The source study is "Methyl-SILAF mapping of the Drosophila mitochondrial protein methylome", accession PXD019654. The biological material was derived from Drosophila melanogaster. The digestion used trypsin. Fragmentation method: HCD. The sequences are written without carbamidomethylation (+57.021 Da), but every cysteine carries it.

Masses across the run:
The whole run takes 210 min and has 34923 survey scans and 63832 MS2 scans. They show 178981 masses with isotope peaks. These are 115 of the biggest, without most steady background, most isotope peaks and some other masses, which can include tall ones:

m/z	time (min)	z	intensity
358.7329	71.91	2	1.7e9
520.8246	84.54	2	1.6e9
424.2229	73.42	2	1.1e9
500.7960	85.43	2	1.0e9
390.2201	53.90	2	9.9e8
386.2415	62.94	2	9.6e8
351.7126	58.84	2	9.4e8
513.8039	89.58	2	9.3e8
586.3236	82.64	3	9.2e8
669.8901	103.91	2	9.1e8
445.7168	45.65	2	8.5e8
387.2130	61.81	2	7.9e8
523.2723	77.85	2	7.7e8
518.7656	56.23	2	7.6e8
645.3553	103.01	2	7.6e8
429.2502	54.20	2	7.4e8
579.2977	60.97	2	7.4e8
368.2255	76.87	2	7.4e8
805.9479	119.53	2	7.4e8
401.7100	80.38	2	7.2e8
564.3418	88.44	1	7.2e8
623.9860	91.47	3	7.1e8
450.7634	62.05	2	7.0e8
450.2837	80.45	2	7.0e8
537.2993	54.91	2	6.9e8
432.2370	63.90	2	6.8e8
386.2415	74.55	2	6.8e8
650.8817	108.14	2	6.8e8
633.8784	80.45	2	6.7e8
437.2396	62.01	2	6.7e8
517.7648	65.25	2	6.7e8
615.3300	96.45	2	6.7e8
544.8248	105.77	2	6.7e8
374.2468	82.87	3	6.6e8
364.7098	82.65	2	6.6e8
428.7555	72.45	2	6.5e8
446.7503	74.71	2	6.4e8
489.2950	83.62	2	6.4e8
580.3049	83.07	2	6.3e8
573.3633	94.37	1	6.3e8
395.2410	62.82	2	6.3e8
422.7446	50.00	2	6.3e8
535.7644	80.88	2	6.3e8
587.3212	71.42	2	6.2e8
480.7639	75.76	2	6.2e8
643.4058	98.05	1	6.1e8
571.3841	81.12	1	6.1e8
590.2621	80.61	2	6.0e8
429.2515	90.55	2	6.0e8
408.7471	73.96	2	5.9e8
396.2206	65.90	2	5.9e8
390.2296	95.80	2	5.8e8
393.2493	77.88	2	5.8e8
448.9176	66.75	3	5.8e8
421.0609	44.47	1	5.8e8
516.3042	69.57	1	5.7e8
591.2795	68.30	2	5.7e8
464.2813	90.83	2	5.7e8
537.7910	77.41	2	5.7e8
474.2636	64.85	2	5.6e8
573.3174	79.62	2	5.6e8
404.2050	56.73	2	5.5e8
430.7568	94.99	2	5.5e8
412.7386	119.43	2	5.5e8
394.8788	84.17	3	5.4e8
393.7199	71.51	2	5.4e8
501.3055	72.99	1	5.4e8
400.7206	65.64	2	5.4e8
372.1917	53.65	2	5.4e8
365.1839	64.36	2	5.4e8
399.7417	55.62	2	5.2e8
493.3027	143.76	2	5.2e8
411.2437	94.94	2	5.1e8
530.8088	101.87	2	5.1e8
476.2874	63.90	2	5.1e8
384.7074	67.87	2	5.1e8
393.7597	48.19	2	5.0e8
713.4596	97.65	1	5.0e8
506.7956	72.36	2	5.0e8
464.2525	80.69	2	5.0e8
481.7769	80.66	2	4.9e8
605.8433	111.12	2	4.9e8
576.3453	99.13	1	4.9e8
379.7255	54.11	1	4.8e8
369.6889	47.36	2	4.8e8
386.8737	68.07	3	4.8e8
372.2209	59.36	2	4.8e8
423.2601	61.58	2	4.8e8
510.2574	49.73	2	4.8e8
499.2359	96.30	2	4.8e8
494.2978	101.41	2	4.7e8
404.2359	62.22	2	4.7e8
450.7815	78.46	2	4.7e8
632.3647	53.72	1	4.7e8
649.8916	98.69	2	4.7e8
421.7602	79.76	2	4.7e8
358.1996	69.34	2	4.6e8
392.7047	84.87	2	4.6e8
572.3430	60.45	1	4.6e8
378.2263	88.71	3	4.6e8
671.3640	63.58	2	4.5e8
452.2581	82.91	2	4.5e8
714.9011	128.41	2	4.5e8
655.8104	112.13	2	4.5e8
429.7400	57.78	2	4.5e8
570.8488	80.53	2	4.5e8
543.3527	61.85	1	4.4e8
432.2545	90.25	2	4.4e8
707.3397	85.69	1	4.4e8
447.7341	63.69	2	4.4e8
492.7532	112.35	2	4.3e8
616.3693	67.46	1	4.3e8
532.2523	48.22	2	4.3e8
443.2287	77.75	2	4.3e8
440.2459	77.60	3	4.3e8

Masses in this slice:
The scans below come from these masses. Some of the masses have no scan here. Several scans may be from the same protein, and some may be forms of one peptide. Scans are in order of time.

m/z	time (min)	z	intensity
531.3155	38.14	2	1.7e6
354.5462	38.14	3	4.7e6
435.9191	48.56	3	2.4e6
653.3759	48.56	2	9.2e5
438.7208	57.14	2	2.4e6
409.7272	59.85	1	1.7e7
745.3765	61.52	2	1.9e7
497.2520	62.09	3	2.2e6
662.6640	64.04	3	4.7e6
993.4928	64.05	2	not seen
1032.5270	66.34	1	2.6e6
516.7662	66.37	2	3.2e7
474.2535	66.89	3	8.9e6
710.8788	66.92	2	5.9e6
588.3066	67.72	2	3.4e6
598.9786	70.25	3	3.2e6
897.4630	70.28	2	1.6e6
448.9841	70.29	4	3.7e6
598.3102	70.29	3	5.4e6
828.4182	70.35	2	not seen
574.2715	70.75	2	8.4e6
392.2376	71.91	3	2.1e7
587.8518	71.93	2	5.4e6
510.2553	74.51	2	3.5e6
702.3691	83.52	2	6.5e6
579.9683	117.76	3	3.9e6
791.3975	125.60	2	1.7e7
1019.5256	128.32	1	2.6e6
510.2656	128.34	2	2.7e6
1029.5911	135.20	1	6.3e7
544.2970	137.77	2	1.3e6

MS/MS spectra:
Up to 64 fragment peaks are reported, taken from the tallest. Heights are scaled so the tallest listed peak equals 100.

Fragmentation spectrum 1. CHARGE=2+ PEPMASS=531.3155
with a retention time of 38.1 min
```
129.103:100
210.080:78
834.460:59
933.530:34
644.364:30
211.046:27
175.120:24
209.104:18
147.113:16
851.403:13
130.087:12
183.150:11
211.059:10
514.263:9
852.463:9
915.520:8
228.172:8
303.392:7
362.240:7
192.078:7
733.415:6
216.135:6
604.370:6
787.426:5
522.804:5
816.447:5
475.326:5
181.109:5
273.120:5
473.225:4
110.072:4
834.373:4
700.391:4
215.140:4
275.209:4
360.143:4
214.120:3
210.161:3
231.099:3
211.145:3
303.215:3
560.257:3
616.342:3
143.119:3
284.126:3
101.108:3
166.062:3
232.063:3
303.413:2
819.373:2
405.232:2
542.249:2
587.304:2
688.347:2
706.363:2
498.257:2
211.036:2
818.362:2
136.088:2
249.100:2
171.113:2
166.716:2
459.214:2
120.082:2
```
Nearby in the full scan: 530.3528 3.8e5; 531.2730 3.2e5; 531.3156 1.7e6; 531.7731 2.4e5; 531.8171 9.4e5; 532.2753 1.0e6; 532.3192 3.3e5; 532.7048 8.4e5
Call: KVTEELSKK
Reliability: 99%
Peak annotations: y1-H2O = 129.103; y7 = 834.460; y8 = 933.530; y1 = 147.113; y1-NH3 = 130.087; b8 = 915.520; b2 = 228.172; y3 = 362.240; y6 = 733.415; y5 = 604.370; b7 = 787.426; prec-NH3 2+ = 522.804; y7-H2O = 816.447; y4 = 475.326; internal TEEL = 473.225; b6 = 700.391; y2 = 275.209; internal TEE = 360.143; b2-H2O = 210.161; b2-NH3 = 211.145; a1 = 101.108; b5 = 587.304; internal VTEE = 459.214

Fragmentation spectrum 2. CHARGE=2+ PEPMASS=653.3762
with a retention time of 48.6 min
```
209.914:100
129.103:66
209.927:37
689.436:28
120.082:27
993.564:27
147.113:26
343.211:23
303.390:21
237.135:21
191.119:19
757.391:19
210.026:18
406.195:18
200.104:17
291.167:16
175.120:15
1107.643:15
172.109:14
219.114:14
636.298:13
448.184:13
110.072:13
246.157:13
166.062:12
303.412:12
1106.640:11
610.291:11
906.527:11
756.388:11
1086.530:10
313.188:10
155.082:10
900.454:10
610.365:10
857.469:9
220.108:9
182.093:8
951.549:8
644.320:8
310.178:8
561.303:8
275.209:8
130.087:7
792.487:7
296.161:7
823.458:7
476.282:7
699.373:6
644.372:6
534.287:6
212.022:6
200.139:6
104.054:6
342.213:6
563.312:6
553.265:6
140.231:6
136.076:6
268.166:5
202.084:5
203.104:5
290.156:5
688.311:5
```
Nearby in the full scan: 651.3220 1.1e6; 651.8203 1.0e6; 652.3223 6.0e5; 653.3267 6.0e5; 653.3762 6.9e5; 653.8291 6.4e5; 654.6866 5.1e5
Call: QAISNTTTTIKK
Reliability: 99%
Peak annotations: y1-H2O = 129.103; y9 = 993.564; y1 = 147.113; b2 = 200.104; y10 M+1 = 1107.643; a2 = 172.109; y10 = 1106.640; y8 = 906.527; b3 = 313.188; b2-H2O = 182.093; y2 = 275.209; y1-NH3 = 130.087; y7 = 792.487; b3-NH3 = 296.161; prec-H2O 2+ = 644.372

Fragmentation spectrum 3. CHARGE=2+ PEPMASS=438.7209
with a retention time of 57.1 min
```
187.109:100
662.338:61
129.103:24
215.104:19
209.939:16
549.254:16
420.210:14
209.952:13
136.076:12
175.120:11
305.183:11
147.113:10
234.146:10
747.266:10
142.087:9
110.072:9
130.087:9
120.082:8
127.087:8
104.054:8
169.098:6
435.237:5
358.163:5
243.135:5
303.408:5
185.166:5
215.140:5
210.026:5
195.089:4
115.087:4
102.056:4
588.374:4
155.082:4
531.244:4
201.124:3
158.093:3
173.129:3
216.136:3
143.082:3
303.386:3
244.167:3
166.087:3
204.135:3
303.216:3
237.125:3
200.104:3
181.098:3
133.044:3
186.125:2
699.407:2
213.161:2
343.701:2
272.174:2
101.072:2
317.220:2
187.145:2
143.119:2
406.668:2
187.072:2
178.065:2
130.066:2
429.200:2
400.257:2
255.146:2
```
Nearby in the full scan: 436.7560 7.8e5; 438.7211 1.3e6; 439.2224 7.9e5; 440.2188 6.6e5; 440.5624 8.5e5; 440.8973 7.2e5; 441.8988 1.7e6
Call: DVLEDASK
Reliability: 99%
Peak annotations: a2 = 187.109; y6 = 662.338; y1-H2O = 129.103; b2 = 215.104; y5 = 549.254; y4 = 420.210; y3 = 305.183; y1 = 147.113; y2 = 234.146; y1-NH3 = 130.087; internal LED = 358.163; internal LE = 243.135; internal VL-CO = 185.166; internal LE-CO = 215.140; Imm-E = 102.056; y5-H2O = 531.244; y2-H2O = 216.136; internal VL = 213.161; internal DA = 187.072; internal LEDA = 429.200

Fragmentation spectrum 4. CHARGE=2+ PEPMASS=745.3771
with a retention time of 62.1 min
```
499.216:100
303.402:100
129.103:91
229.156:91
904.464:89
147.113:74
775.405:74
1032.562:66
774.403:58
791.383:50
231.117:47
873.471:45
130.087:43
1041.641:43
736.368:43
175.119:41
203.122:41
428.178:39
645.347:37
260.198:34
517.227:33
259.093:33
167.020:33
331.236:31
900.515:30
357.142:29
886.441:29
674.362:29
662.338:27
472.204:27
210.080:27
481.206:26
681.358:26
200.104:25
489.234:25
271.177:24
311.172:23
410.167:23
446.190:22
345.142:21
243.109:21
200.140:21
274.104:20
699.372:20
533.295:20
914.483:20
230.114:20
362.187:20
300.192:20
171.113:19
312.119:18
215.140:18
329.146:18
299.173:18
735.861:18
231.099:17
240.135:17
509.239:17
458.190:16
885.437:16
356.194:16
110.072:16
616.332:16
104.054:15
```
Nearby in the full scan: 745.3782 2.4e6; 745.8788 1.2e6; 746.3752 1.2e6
Call: EEAQKLEESDALK
Reliability: 99%
Peak annotations: y1-H2O = 129.103; y8 = 904.464; y1 = 147.113; y9 = 1032.562; y7 = 791.383; y1-NH3 = 130.087; prec-H2O 2+ = 736.368; y2 = 260.198; b2 = 259.093; y3 = 331.236; y6 = 662.338; b6-H2O = 681.358; internal SDA = 274.104; b6 = 699.372; y5 = 533.295; b3-H2O = 312.119; internal EAQ = 329.146; a2 = 231.099; b4 = 458.190; y11 2+ = 616.332

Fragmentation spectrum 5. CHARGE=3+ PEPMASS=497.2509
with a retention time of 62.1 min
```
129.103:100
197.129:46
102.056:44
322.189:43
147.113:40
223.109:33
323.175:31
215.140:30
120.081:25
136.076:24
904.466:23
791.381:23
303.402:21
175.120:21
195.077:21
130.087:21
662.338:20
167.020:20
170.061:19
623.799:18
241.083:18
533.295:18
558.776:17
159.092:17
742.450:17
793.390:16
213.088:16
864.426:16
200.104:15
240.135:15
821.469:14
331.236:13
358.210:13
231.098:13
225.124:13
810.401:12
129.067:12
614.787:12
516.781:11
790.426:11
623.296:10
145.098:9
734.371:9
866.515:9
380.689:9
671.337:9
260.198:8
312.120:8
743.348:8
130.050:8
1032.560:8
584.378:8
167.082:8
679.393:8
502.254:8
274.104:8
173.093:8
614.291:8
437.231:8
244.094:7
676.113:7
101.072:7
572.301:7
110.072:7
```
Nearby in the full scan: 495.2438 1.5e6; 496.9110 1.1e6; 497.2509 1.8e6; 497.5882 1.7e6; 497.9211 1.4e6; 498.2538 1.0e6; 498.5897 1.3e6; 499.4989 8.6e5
The same neutral mass as scan 4, in a different charge state and at about the same time. Recurring here: that scan's y1, y2, y3, y5, y6, y7, y8 and y9.
Call: EEAQKLEESDALK
Reliability: 99%
Peak annotations: y1-H2O = 129.103; a1 = 102.056; y1 = 147.113; y8 = 904.466; y7 = 791.381; y1-NH3 = 130.087; y6 = 662.338; b2-H2O = 241.083; y5 = 533.295; y3 = 331.236; a2 = 231.098; b7-H2O = 810.401; y9 2+ = 516.781; y2 = 260.198; b3-H2O = 312.120; y9 = 1032.560; internal SDA = 274.104; Imm-Q = 101.072; y10-NH3 2+ = 572.301

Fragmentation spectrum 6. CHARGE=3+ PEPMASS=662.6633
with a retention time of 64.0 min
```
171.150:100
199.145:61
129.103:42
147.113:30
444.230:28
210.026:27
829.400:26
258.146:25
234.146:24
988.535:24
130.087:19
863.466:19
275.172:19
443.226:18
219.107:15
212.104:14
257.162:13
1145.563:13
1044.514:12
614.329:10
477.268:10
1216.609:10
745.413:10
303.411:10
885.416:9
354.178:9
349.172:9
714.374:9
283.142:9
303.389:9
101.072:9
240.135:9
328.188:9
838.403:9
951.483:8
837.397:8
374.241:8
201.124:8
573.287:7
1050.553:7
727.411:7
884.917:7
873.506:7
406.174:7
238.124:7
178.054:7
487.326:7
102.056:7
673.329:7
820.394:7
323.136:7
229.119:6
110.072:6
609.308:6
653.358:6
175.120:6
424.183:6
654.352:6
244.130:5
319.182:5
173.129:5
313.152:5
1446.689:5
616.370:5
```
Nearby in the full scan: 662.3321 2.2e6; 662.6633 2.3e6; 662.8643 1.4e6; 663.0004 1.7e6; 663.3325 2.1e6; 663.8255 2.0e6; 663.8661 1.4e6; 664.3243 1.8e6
Call: VVEPNTEATGMELHKDSK selected as M+1
Reliability: 99%
Peak annotations: a2 = 171.150; b2 = 199.145; y1-H2O = 129.103; y1 = 147.113; y15 2+ = 829.400; y2 = 234.146; y1-NH3 = 130.087; internal PN = 212.104; y10 = 1145.563; y9 = 1044.514; y5 = 614.329; y4 = 477.268; y11 = 1216.609; y16-NH3 2+ = 885.416; y3 = 349.172; b3 = 328.188; internal VE-CO = 201.124; y10 2+ = 573.287; y6 = 727.411; y16-H2O 2+ = 884.917; Imm-E = 102.056; y12 2+ = 673.329; y15-H2O 2+ = 820.394; internal VE = 229.119; Imm-H = 110.072; internal KD = 244.130; internal PNT = 313.152; y13 = 1446.689

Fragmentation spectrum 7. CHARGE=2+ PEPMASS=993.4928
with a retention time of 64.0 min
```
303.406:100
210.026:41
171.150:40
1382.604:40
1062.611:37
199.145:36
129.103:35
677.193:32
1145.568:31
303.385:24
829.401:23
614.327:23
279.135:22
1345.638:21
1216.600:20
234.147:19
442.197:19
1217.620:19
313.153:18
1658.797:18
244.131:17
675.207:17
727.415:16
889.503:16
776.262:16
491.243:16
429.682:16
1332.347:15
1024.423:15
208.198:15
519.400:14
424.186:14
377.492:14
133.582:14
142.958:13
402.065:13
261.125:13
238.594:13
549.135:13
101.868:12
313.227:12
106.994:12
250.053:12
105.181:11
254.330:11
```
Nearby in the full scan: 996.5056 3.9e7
Call: VVEPNTEATGMELHKDSK selected as M+1
Reliability: 90%
Peak annotations: a2 = 171.150; b2 = 199.145; y1-H2O = 129.103; y10 = 1145.568; y15 2+ = 829.401; y5 = 614.327; y12 = 1345.638; y11 = 1216.600; y2 = 234.147; internal EPNT = 442.197; internal PNT = 313.153; y6 = 727.415

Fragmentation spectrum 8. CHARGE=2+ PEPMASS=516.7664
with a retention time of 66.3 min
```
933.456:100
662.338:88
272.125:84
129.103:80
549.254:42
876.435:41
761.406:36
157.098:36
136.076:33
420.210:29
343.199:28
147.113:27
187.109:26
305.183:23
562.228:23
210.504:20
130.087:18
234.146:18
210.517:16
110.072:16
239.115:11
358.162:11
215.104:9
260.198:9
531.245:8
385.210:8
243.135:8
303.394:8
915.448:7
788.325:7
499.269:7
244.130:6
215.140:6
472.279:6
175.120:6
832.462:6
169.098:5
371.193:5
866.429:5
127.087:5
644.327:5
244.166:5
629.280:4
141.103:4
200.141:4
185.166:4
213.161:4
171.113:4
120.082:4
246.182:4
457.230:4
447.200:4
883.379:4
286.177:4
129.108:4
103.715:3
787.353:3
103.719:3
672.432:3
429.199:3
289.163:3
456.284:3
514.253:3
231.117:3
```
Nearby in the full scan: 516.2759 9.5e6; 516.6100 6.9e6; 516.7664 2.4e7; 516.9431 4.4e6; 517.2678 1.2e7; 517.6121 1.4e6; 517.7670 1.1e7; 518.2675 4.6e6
Against scan 3, this peptide measures about 156.09 Da heavier. Shared peaks include that scan's y1, y2, y3, y4, y5 and y6. Moved by the same mass: that scan's b2 to 371.193 (b4 here).
Call: VGDVLEDASK
Reliability: 99%
Peak annotations: y9 = 933.456; y6 = 662.338; b3 = 272.125; a2 = 129.103; y5 = 549.254; y8 = 876.435; y7 = 761.406; b2 = 157.098; y4 = 420.210; a4 = 343.199; y1 = 147.113; internal DV-CO = 187.109; y3 = 305.183; y1-NH3 = 130.087; y2 = 234.146; internal LED = 358.162; internal DV = 215.104; y5-H2O = 531.245; internal GDVL = 385.210; internal LE = 243.135; y9-H2O = 915.448; a3 = 244.130; internal LE-CO = 215.140; b4 = 371.193; y6-H2O = 644.327; internal VL-CO = 185.166; internal VL = 213.161; internal DVLE = 457.230; internal LEDA = 429.199

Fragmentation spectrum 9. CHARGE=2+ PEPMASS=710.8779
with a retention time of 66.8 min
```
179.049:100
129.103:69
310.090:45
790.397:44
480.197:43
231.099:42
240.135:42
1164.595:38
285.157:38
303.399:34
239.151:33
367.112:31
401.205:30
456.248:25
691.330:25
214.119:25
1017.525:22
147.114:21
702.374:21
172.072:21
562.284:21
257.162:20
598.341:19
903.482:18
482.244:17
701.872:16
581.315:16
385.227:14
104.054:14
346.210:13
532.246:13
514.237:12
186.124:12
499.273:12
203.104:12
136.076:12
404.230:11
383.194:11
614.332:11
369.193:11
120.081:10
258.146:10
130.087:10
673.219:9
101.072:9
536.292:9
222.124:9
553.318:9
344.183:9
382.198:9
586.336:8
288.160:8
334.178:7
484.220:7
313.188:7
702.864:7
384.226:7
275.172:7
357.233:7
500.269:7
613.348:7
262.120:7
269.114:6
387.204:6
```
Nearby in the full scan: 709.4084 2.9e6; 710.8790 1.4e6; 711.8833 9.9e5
Call: QKFNIVESEAQK
Reliability: 99%
Peak annotations: y1-H2O = 129.103; y7 = 790.397; b2-NH3 = 240.135; y10 = 1164.595; b2-H2O = 239.151; internal NIVE = 456.248; y6 = 691.330; y9 = 1017.525; y1 = 147.114; prec-H2O 2+ M+1 = 702.374; y5 = 562.284; b2 = 257.162; y8 = 903.482; prec-H2O 2+ = 701.872; y3 = 346.210; b3 = 404.230; b5-NH3 = 614.332; Imm-F = 120.081; y2-NH3 = 258.146; y1-NH3 = 130.087; a1 = 101.072; y2 = 275.172; b4-H2O = 500.269; b5-H2O = 613.348; b3-NH3 = 387.204

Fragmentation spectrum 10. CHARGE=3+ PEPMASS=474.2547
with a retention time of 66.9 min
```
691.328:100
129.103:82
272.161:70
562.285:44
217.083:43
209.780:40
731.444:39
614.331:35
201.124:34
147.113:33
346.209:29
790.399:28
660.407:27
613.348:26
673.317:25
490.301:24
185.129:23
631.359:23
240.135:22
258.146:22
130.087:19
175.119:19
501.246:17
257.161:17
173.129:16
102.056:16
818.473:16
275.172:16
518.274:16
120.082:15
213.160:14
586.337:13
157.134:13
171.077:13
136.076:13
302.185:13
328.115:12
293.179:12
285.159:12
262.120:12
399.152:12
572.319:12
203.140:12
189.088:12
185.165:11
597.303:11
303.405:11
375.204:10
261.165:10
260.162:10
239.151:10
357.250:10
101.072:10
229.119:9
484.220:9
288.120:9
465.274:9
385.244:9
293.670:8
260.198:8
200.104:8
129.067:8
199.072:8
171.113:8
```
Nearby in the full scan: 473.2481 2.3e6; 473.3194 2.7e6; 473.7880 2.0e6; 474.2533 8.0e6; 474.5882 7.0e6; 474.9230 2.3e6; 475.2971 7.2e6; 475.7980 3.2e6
The same neutral mass as scan 9, at another charge and at about the same time. The peaks in common include that scan's b2, y1, y2, y3, y5, y6 and y7.
Call: QKFNIVESEAQK
Reliability: 99%
Peak annotations: y6 = 691.328; y1-H2O = 129.103; y5 = 562.285; b5-NH3 = 614.331; y1 = 147.113; y3 = 346.209; y7 = 790.399; b5-H2O = 613.348; y6-H2O = 673.317; b5 = 631.359; b2-NH3 = 240.135; y2-NH3 = 258.146; y1-NH3 = 130.087; b4-NH3 = 501.246; b2 = 257.161; Imm-E = 102.056; y2 = 275.172; b4 = 518.274; Imm-F = 120.082; internal FNI = 375.204; b2-H2O = 239.151; a1 = 101.072
Further peaks fit a co-eluting peptide: TDAGLTITR, 2+, precursor 474.26. Ions: y1 = 175.119; b2 = 217.083; b3 = 288.120; y4 = 490.301; y6 = 660.407; y7 = 731.444

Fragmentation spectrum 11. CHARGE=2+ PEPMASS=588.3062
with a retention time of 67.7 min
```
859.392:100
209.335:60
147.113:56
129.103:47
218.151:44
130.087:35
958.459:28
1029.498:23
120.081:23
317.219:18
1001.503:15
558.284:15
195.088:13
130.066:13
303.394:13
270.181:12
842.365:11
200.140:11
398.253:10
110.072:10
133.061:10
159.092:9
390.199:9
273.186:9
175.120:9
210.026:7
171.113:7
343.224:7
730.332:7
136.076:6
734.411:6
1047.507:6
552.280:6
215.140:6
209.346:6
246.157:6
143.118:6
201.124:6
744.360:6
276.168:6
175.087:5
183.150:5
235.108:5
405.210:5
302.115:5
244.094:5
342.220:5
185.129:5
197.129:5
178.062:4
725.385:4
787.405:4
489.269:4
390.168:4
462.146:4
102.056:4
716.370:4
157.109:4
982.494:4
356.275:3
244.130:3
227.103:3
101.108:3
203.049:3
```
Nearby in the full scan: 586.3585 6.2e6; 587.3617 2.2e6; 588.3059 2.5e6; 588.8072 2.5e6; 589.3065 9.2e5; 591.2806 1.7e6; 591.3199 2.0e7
Call: RLQCWDVAK
Reliability: 99%
Peak annotations: b6 = 859.392; y1 = 147.113; y1-H2O = 129.103; y2 = 218.151; y1-NH3 = 130.087; b7 = 958.459; b8 = 1029.498; y3 = 317.219; a8 = 1001.503; b4 = 558.284; b6-NH3 = 842.365; y2-H2O = 200.140; b3 = 398.253; Imm-W = 159.092; internal VA = 171.113; internal VA-CO = 143.118; y2-NH3 = 201.124; b5 = 744.360; internal WD = 302.115; internal CWD = 462.146; a5 = 716.370; Imm-K = 101.108

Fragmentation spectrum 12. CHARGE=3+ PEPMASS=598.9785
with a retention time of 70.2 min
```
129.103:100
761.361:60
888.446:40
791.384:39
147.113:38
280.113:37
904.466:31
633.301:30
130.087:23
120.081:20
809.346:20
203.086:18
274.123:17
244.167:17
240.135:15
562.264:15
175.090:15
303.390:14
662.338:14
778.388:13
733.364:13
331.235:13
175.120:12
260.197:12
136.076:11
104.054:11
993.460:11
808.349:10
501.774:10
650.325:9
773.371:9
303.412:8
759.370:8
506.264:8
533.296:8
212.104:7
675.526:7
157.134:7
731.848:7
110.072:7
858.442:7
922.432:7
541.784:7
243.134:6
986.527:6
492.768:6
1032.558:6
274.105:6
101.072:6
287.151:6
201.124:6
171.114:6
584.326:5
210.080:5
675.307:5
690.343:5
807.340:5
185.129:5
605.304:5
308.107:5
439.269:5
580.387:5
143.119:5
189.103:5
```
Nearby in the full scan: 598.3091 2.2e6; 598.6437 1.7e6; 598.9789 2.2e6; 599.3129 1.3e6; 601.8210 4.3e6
Call: FREEAQKLEESDALK selected as M+2
Reliability: 99%
Peak annotations: y1-H2O = 129.103; b6 = 761.361; y7 = 791.384; y1 = 147.113; y8 = 904.466; b5 = 633.301; y1-NH3 = 130.087; Imm-F = 120.081; b4 = 562.264; y6 = 662.338; a6 = 733.364; y3 = 331.235; y2 = 260.197; b8 2+ = 501.774; y7-H2O = 773.371; y5 = 533.296; b12 2+ = 731.848; b8-H2O 2+ = 492.768; y9 = 1032.558; internal SDA = 274.105; Imm-Q = 101.072; b2-NH3 = 287.151; a5 = 605.304

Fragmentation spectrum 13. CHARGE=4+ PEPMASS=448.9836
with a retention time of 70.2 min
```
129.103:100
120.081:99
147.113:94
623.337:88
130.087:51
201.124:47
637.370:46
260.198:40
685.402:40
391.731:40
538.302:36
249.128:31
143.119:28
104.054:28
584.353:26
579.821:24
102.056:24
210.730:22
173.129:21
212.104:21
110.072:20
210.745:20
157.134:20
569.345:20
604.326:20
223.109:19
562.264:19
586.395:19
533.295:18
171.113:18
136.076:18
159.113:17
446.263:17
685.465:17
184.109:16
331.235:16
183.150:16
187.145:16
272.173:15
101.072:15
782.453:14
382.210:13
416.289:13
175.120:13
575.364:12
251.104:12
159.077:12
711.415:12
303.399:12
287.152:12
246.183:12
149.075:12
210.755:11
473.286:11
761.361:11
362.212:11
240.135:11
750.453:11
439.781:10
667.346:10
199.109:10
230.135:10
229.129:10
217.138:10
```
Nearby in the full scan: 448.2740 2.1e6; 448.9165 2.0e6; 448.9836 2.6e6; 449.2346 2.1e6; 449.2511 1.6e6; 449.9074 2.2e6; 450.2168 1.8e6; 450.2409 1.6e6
Against scan 4, this peptide measures about 303.17 Da heavier. Recurring here: that scan's y1, y2, y3 and y5. Moved by the same mass: that scan's b2 to 562.264 (b4 here), b4 to 761.361 (b6 here).
Call: FREEAQKLEESDALK
Reliability: 99%
Peak annotations: y1-H2O = 129.103; Imm-F = 120.081; y1 = 147.113; y1-NH3 = 130.087; y2 = 260.198; Imm-E = 102.056; b4 = 562.264; y5 = 533.295; y4 = 446.263; y3 = 331.235; Imm-Q = 101.072; b2-NH3 = 287.152; b6 = 761.361

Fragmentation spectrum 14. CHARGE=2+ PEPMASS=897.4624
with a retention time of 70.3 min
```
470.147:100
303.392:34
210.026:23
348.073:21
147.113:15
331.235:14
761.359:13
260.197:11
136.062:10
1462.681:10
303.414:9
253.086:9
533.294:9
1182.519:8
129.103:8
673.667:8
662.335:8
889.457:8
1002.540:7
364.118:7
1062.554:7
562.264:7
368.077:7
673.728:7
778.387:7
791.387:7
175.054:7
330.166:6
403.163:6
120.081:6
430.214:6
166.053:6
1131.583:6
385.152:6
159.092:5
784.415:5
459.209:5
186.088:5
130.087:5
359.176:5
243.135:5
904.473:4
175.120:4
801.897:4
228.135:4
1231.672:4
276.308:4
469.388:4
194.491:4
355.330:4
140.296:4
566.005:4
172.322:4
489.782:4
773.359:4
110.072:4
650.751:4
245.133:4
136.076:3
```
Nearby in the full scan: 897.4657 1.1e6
Call: FREEAQKLEESDALK selected as M+1
Reliability: 99%
Peak annotations: y1 = 147.113; y3 = 331.235; b6 = 761.359; y2 = 260.197; b12 = 1462.681; y5 = 533.294; y1-H2O = 129.103; y6 = 662.335; b7 = 889.457; b8 = 1002.540; b4 = 562.264; y7 = 791.387; Imm-F = 120.081; b9 = 1131.583; internal LEES = 459.209; y1-NH3 = 130.087; y8 = 904.473

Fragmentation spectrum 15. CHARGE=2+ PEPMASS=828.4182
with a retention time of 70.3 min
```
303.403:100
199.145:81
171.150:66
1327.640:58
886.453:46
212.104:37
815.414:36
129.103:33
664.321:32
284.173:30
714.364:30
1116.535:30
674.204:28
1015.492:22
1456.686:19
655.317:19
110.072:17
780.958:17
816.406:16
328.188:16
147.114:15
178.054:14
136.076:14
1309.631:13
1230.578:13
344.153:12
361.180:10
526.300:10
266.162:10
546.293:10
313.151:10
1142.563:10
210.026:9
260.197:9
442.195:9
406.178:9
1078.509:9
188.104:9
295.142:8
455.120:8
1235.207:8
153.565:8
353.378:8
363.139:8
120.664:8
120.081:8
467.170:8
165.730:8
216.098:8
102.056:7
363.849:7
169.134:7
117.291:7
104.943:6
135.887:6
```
Call: VVEPNTEATGMELHK selected as M+1
Reliability: 99%
Peak annotations: b2 = 199.145; a2 = 171.150; y12 = 1327.640; y8 = 886.453; internal PN = 212.104; y7 = 815.414; y1-H2O = 129.103; y12 2+ = 664.321; y2 = 284.173; y6 = 714.364; y10 = 1116.535; y9 = 1015.492; y13 = 1456.686; y12-H2O 2+ = 655.317; Imm-H = 110.072; b3 = 328.188; y1 = 147.114; y12-H2O = 1309.631; y11 = 1230.578; y4 = 526.300; y2-H2O = 266.162; internal PNT = 313.151; internal EPNT = 442.195; internal NT-CO = 188.104; internal PNT-H2O = 295.142; internal NT = 216.098; Imm-E = 102.056

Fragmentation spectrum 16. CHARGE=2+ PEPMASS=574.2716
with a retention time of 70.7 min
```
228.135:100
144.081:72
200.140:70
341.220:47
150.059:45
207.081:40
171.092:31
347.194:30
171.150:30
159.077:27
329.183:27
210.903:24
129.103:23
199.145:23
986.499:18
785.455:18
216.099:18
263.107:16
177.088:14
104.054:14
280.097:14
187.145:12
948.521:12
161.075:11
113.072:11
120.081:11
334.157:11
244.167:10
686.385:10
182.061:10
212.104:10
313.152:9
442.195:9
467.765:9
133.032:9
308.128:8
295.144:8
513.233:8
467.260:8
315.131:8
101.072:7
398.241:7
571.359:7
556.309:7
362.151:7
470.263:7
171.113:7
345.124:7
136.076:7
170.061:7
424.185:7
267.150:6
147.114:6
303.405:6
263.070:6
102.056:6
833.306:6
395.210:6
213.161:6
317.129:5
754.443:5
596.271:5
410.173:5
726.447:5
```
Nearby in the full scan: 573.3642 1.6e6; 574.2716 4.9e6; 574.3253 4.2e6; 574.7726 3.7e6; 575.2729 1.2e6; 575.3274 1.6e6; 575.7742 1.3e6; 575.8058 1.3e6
Call: VVEPNTEATGM
Reliability: 55%
Peak annotations: y1 = 150.059; y2 = 207.081; a2 = 171.150; b2 = 199.145; Imm-M = 104.054; y3 = 308.128; Imm-E = 102.056

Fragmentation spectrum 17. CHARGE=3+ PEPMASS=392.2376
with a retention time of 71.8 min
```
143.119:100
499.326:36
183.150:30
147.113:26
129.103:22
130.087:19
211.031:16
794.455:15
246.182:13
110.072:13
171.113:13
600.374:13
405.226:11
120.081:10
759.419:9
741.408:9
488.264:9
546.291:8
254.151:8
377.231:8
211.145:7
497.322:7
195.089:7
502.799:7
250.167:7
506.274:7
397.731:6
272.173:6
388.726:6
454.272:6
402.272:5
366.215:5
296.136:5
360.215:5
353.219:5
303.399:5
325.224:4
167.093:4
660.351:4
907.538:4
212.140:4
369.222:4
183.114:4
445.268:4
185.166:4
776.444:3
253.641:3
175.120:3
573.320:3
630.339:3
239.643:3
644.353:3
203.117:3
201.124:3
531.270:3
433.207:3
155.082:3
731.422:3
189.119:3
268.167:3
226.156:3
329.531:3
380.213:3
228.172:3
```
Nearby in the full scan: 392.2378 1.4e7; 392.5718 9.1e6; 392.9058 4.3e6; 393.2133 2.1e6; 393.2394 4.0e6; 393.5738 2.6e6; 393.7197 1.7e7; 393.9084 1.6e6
Call: GIPLGHTPGVVK
Reliability: 99%
Peak annotations: a2 = 143.119; y5 = 499.326; internal IP-CO = 183.150; y1 = 147.113; y1-H2O = 129.103; y1-NH3 = 130.087; y8 = 794.455; y2 = 246.182; Imm-H = 110.072; b2 = 171.113; y6 = 600.374; internal PLGH = 405.226; internal PGV = 254.151; internal IP = 211.145; internal GH = 195.089; y10 2+ = 502.799; y5 2+ = 250.167; internal PLGHT = 506.274; y8 2+ = 397.731; y8-H2O 2+ = 388.726; y9 2+ = 454.272; y4 = 402.272; internal GHT = 296.136; y7-H2O 2+ = 360.215; internal PGVV = 353.219; internal GH-CO = 167.093; y9 = 907.538; y7 2+ = 369.222; y9-H2O 2+ = 445.268; y8-H2O = 776.444; internal PG = 155.082; b3 = 268.167; y2-H2O = 228.172

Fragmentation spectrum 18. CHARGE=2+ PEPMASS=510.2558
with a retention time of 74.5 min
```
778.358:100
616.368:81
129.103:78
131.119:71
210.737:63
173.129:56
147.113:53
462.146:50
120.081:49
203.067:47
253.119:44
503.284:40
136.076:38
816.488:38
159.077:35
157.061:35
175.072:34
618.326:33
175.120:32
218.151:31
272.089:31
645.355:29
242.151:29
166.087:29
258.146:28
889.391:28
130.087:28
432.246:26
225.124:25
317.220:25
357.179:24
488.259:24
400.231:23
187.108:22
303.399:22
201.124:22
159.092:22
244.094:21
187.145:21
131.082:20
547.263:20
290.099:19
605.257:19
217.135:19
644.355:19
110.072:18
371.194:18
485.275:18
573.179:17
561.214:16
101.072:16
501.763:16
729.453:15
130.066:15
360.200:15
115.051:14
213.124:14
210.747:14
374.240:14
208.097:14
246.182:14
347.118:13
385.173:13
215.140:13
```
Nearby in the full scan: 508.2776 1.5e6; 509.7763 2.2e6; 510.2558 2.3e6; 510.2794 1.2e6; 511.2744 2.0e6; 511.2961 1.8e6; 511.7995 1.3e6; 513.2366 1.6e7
Compared with scan 11, the neutral mass is about 156.10 Da lighter. Recurring here: that scan's y1, y2 and y3. Shifted by that mass: that scan's b3 to 242.151 (b2 here).
Call: LQCWDVAK
Reliability: 99%
Peak annotations: y6 = 778.358; y1-H2O = 129.103; y1 = 147.113; internal CWD = 462.146; y5 = 618.326; y2 = 218.151; b2 = 242.151; y7-NH3 = 889.391; y1-NH3 = 130.087; y4 = 432.246; b2-NH3 = 225.124; y3 = 317.220; y2-NH3 = 201.124; Imm-W = 159.092; internal CWDV = 561.214; Imm-Q = 101.072

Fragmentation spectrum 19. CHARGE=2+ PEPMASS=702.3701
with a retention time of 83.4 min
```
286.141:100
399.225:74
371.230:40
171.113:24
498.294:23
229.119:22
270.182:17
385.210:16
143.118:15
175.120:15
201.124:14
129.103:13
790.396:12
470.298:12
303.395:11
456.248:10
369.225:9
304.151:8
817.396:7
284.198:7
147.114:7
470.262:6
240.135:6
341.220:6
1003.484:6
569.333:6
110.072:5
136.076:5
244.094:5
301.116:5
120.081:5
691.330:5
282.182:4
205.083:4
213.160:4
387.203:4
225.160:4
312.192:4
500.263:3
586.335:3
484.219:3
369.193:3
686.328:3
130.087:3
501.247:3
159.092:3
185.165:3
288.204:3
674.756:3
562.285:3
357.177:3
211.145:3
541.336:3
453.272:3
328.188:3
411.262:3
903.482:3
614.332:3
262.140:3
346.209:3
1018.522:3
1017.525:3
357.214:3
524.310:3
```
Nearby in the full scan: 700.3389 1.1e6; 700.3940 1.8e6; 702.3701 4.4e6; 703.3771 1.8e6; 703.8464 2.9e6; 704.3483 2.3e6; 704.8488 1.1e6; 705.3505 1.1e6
Compared with scan 9, this peptide measures about 17.02 Da lighter. Shared peaks include scan 9's y1, y3, y5, y6, y7, y8 and y9.
Call: (pyro)-QKFNIVESEAQK
Reliability: 90%
Peak annotations: y1-H2O = 129.103; y7 = 790.396; y1 = 147.114; b2 = 240.135; Imm-F = 120.081; y6 = 691.330; b3 = 387.203; y9-H2O 2+ = 500.263; a5 = 586.335; b4-NH3 = 484.219; b3-H2O = 369.193; y1-NH3 = 130.087; b4 = 501.247; y5 = 562.285; y8 = 903.482; b5 = 614.332; y3 = 346.209; y9 M+1 = 1018.522; y9 = 1017.525

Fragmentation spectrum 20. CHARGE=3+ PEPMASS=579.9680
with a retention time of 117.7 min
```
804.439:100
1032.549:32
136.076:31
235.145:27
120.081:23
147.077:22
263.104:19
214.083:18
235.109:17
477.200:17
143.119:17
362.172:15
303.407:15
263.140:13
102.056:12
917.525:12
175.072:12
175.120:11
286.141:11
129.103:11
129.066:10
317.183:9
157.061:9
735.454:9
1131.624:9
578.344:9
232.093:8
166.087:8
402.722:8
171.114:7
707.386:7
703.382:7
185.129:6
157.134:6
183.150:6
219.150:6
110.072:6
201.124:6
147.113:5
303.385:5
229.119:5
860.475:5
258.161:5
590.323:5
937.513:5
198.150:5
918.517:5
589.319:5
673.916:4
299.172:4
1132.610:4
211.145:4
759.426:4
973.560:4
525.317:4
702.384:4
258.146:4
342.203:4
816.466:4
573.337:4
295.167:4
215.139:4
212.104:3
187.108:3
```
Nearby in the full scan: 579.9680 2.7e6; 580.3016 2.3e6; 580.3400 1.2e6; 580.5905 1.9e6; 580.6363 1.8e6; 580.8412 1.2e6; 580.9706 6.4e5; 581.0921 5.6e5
Call: SSGIDFVDIPEFQKR
Reliability: 99%
Peak annotations: y6 = 804.439; y8 = 1032.549; Imm-F = 120.081; a2 = 147.077; internal DF = 263.104; b3-H2O = 214.083; internal DF-CO = 235.109; internal DFVD = 477.200; internal GI-CO = 143.119; internal DFV = 362.172; Imm-E = 102.056; y7 = 917.525; b2 = 175.072; y1 = 175.120; internal GID = 286.141; b2-H2O = 157.061; y9 = 1131.624; y4 = 578.344; b3 = 232.093; y6 2+ = 402.722; internal GI = 171.114; y5 = 707.386; internal IP-CO = 183.150; internal ID-CO = 201.124; internal ID = 229.119; internal IP = 211.145; internal SGI = 258.146

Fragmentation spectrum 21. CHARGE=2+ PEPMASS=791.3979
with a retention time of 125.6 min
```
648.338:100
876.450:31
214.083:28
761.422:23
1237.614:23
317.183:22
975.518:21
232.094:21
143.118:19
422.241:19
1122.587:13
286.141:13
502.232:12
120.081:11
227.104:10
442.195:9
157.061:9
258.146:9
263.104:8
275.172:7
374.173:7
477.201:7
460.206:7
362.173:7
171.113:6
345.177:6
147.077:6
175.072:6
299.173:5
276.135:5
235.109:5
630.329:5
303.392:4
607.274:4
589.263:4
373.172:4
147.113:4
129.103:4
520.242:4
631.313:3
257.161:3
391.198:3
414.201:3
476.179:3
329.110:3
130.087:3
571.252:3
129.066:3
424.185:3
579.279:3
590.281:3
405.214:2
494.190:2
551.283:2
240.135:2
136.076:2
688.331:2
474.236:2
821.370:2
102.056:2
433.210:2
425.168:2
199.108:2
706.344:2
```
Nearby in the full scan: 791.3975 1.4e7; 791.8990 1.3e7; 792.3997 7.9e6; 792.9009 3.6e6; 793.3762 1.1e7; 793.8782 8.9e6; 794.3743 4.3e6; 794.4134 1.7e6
Against scan 20, the neutral mass is about 156.10 Da lighter. Shared peaks include that scan's b2 and b3. Moved by the same mass: scan 20's y4 to 422.241 (y3 here), y5 to 551.283 (y4 here), y6 to 648.338 (y5 here), y7 to 761.422 (y6 here), y8 to 876.450 (y7 here).
Call: SSGIDFVDIPEFQK
Reliability: 99%
Peak annotations: y5 = 648.338; y7 = 876.450; b3-H2O = 214.083; y6 = 761.422; y10 = 1237.614; a4 = 317.183; y8 = 975.518; b3 = 232.094; internal GI-CO = 143.118; y3 = 422.241; y9 = 1122.587; internal GID = 286.141; internal PEFQ = 502.232; Imm-F = 120.081; internal PE = 227.104; b5-H2O = 442.195; b2-H2O = 157.061; y2-NH3 = 258.146; internal DF = 263.104; y2 = 275.172; internal PEF = 374.173; internal DFVD = 477.201; b5 = 460.206; internal DFV = 362.173; internal GI = 171.113; b4 = 345.177; a2 = 147.077; b2 = 175.072; internal FQ = 276.135; internal DF-CO = 235.109; y5-H2O = 630.329; b6 = 607.274; b6-H2O = 589.263; internal SGID = 373.172; y1 = 147.113; y1-H2O = 129.103; y5-NH3 = 631.313; y2-H2O = 257.161; y1-NH3 = 130.087; a6 = 579.279; y3-NH3 = 405.214; y4 = 551.283; b7-H2O = 688.331; b8 = 821.370; Imm-E = 102.056; internal GIDF = 433.210; internal PE-CO = 199.108; b7 = 706.344

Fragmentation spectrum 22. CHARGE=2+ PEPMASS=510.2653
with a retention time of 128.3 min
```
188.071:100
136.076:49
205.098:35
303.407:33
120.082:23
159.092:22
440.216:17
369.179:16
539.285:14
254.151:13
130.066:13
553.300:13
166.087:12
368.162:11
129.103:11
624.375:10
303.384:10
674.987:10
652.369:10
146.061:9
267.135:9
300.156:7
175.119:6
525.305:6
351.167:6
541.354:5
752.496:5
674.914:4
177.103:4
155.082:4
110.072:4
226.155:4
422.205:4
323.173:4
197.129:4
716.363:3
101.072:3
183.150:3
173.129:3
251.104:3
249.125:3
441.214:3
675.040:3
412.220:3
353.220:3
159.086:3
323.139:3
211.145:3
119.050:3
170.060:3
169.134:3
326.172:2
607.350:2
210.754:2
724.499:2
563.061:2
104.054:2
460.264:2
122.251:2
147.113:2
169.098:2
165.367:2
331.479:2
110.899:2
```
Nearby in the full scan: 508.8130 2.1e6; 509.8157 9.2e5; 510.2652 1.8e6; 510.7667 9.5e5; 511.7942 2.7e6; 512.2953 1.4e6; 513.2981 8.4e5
Call: VPGVDAIYW
Reliability: 99%
Peak annotations: Imm-Y = 136.076; y1 = 205.098; Imm-W = 159.092; internal PGVDA = 440.216; internal PGVD = 369.179; b6 = 539.285; b3 = 254.151; internal PGVDAI = 553.300; y2 = 368.162; a7 = 624.375; b7 = 652.369; internal DAI = 300.156; a3 = 226.155; b2 = 197.129; b4 = 353.220; a2 = 169.134

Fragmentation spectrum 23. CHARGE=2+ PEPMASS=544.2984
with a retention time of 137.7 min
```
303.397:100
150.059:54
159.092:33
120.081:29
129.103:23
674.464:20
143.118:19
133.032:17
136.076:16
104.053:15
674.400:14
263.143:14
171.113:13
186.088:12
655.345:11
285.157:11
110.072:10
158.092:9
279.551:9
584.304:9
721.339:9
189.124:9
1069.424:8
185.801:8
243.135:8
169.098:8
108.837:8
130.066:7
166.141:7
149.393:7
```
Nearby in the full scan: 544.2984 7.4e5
Call: NAVADLAIGLM
Reliability: 99%
Peak annotations: y1 = 150.059; Imm-M = 104.053; y2 = 263.143; b2 = 186.088; b7 = 655.345; b3 = 285.157; a2 = 158.092; b6 = 584.304

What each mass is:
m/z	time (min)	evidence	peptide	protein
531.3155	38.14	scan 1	KVTEELSKK	Mitochondrial import inner membrane translocase subunit TIM44 (Q8IHE3)
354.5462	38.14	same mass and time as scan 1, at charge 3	KVTEELSKK	Mitochondrial import inner membrane translocase subunit TIM44 (Q8IHE3)
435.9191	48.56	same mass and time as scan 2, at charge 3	QAISNTTTTIKK	Mitochondrial import inner membrane translocase subunit TIM44 (Q8IHE3)
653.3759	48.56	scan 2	QAISNTTTTIKK	Mitochondrial import inner membrane translocase subunit TIM44 (Q8IHE3)
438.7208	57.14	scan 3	DVLEDASK	Mitochondrial import inner membrane translocase subunit TIM44 (Q8IHE3)
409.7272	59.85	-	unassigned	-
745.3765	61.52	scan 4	EEAQKLEESDALK	Mitochondrial import inner membrane translocase subunit TIM44 (Q8IHE3)
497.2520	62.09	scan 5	EEAQKLEESDALK	Mitochondrial import inner membrane translocase subunit TIM44 (Q8IHE3)
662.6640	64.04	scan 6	VVEPNTEATGMELHKDSK selected as M+1	Mitochondrial import inner membrane translocase subunit TIM44 (Q8IHE3)
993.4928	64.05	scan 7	VVEPNTEATGMELHKDSK selected as M+1	Mitochondrial import inner membrane translocase subunit TIM44 (Q8IHE3)
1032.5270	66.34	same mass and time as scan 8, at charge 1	VGDVLEDASK	Mitochondrial import inner membrane translocase subunit TIM44 (Q8IHE3)
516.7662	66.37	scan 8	VGDVLEDASK	Mitochondrial import inner membrane translocase subunit TIM44 (Q8IHE3)
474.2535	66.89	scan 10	QKFNIVESEAQK	Mitochondrial import inner membrane translocase subunit TIM44 (Q8IHE3)
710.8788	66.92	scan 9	QKFNIVESEAQK	Mitochondrial import inner membrane translocase subunit TIM44 (Q8IHE3)
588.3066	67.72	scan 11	RLQCWDVAK	Glyoxylate reductase/hydroxypyruvate reductase (Q9VII9)
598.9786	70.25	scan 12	FREEAQKLEESDALK selected as M+2	Mitochondrial import inner membrane translocase subunit TIM44 (Q8IHE3)
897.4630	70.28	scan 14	FREEAQKLEESDALK selected as M+1	Mitochondrial import inner membrane translocase subunit TIM44 (Q8IHE3)
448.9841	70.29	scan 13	FREEAQKLEESDALK	Mitochondrial import inner membrane translocase subunit TIM44 (Q8IHE3)
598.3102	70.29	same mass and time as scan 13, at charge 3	FREEAQKLEESDALK	Mitochondrial import inner membrane translocase subunit TIM44 (Q8IHE3)
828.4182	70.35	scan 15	VVEPNTEATGMELHK selected as M+1	Mitochondrial import inner membrane translocase subunit TIM44 (Q8IHE3)
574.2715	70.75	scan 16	VVEPNTEATGM (uncertain)	Mitochondrial import inner membrane translocase subunit TIM44 (Q8IHE3), if the peptide is right
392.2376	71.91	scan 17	GIPLGHTPGVVK	Glyoxylate reductase/hydroxypyruvate reductase (Q9VII9)
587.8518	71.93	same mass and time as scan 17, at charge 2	GIPLGHTPGVVK	Glyoxylate reductase/hydroxypyruvate reductase (Q9VII9)
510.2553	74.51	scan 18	LQCWDVAK	Glyoxylate reductase/hydroxypyruvate reductase (Q9VII9)
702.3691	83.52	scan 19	(pyro)-QKFNIVESEAQK	Mitochondrial import inner membrane translocase subunit TIM44 (Q8IHE3)
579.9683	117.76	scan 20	SSGIDFVDIPEFQKR	Glyoxylate reductase/hydroxypyruvate reductase (Q9VII9)
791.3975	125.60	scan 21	SSGIDFVDIPEFQK	Glyoxylate reductase/hydroxypyruvate reductase (Q9VII9)
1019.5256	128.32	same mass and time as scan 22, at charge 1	VPGVDAIYW	Glyoxylate reductase/hydroxypyruvate reductase (Q9VII9)
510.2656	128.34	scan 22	VPGVDAIYW	Glyoxylate reductase/hydroxypyruvate reductase (Q9VII9)
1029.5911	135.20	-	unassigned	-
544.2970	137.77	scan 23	NAVADLAIGLM	Glyoxylate reductase/hydroxypyruvate reductase (Q9VII9)

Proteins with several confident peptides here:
- Scans 1, 2, 3, 4, 5, 6, 7, 8, 9, 10, 12, 13, 14, 15 and 19: 9 peptides of Mitochondrial import inner membrane translocase subunit TIM44 (CG11779, Q8IHE3). These scans cover residues 97-111, 115-126, 142-151, 157-165, 187-198 and 230-247 of its 459 residues. Scan 16 may belong here too.
- Scans 11, 17, 18, 20, 21, 22 and 23: 7 peptides of Glyoxylate reductase/hydroxypyruvate reductase (CCG31673, Q9VII9). These scans cover residues 49-57, 82-119 and 171-179 of its 326 residues.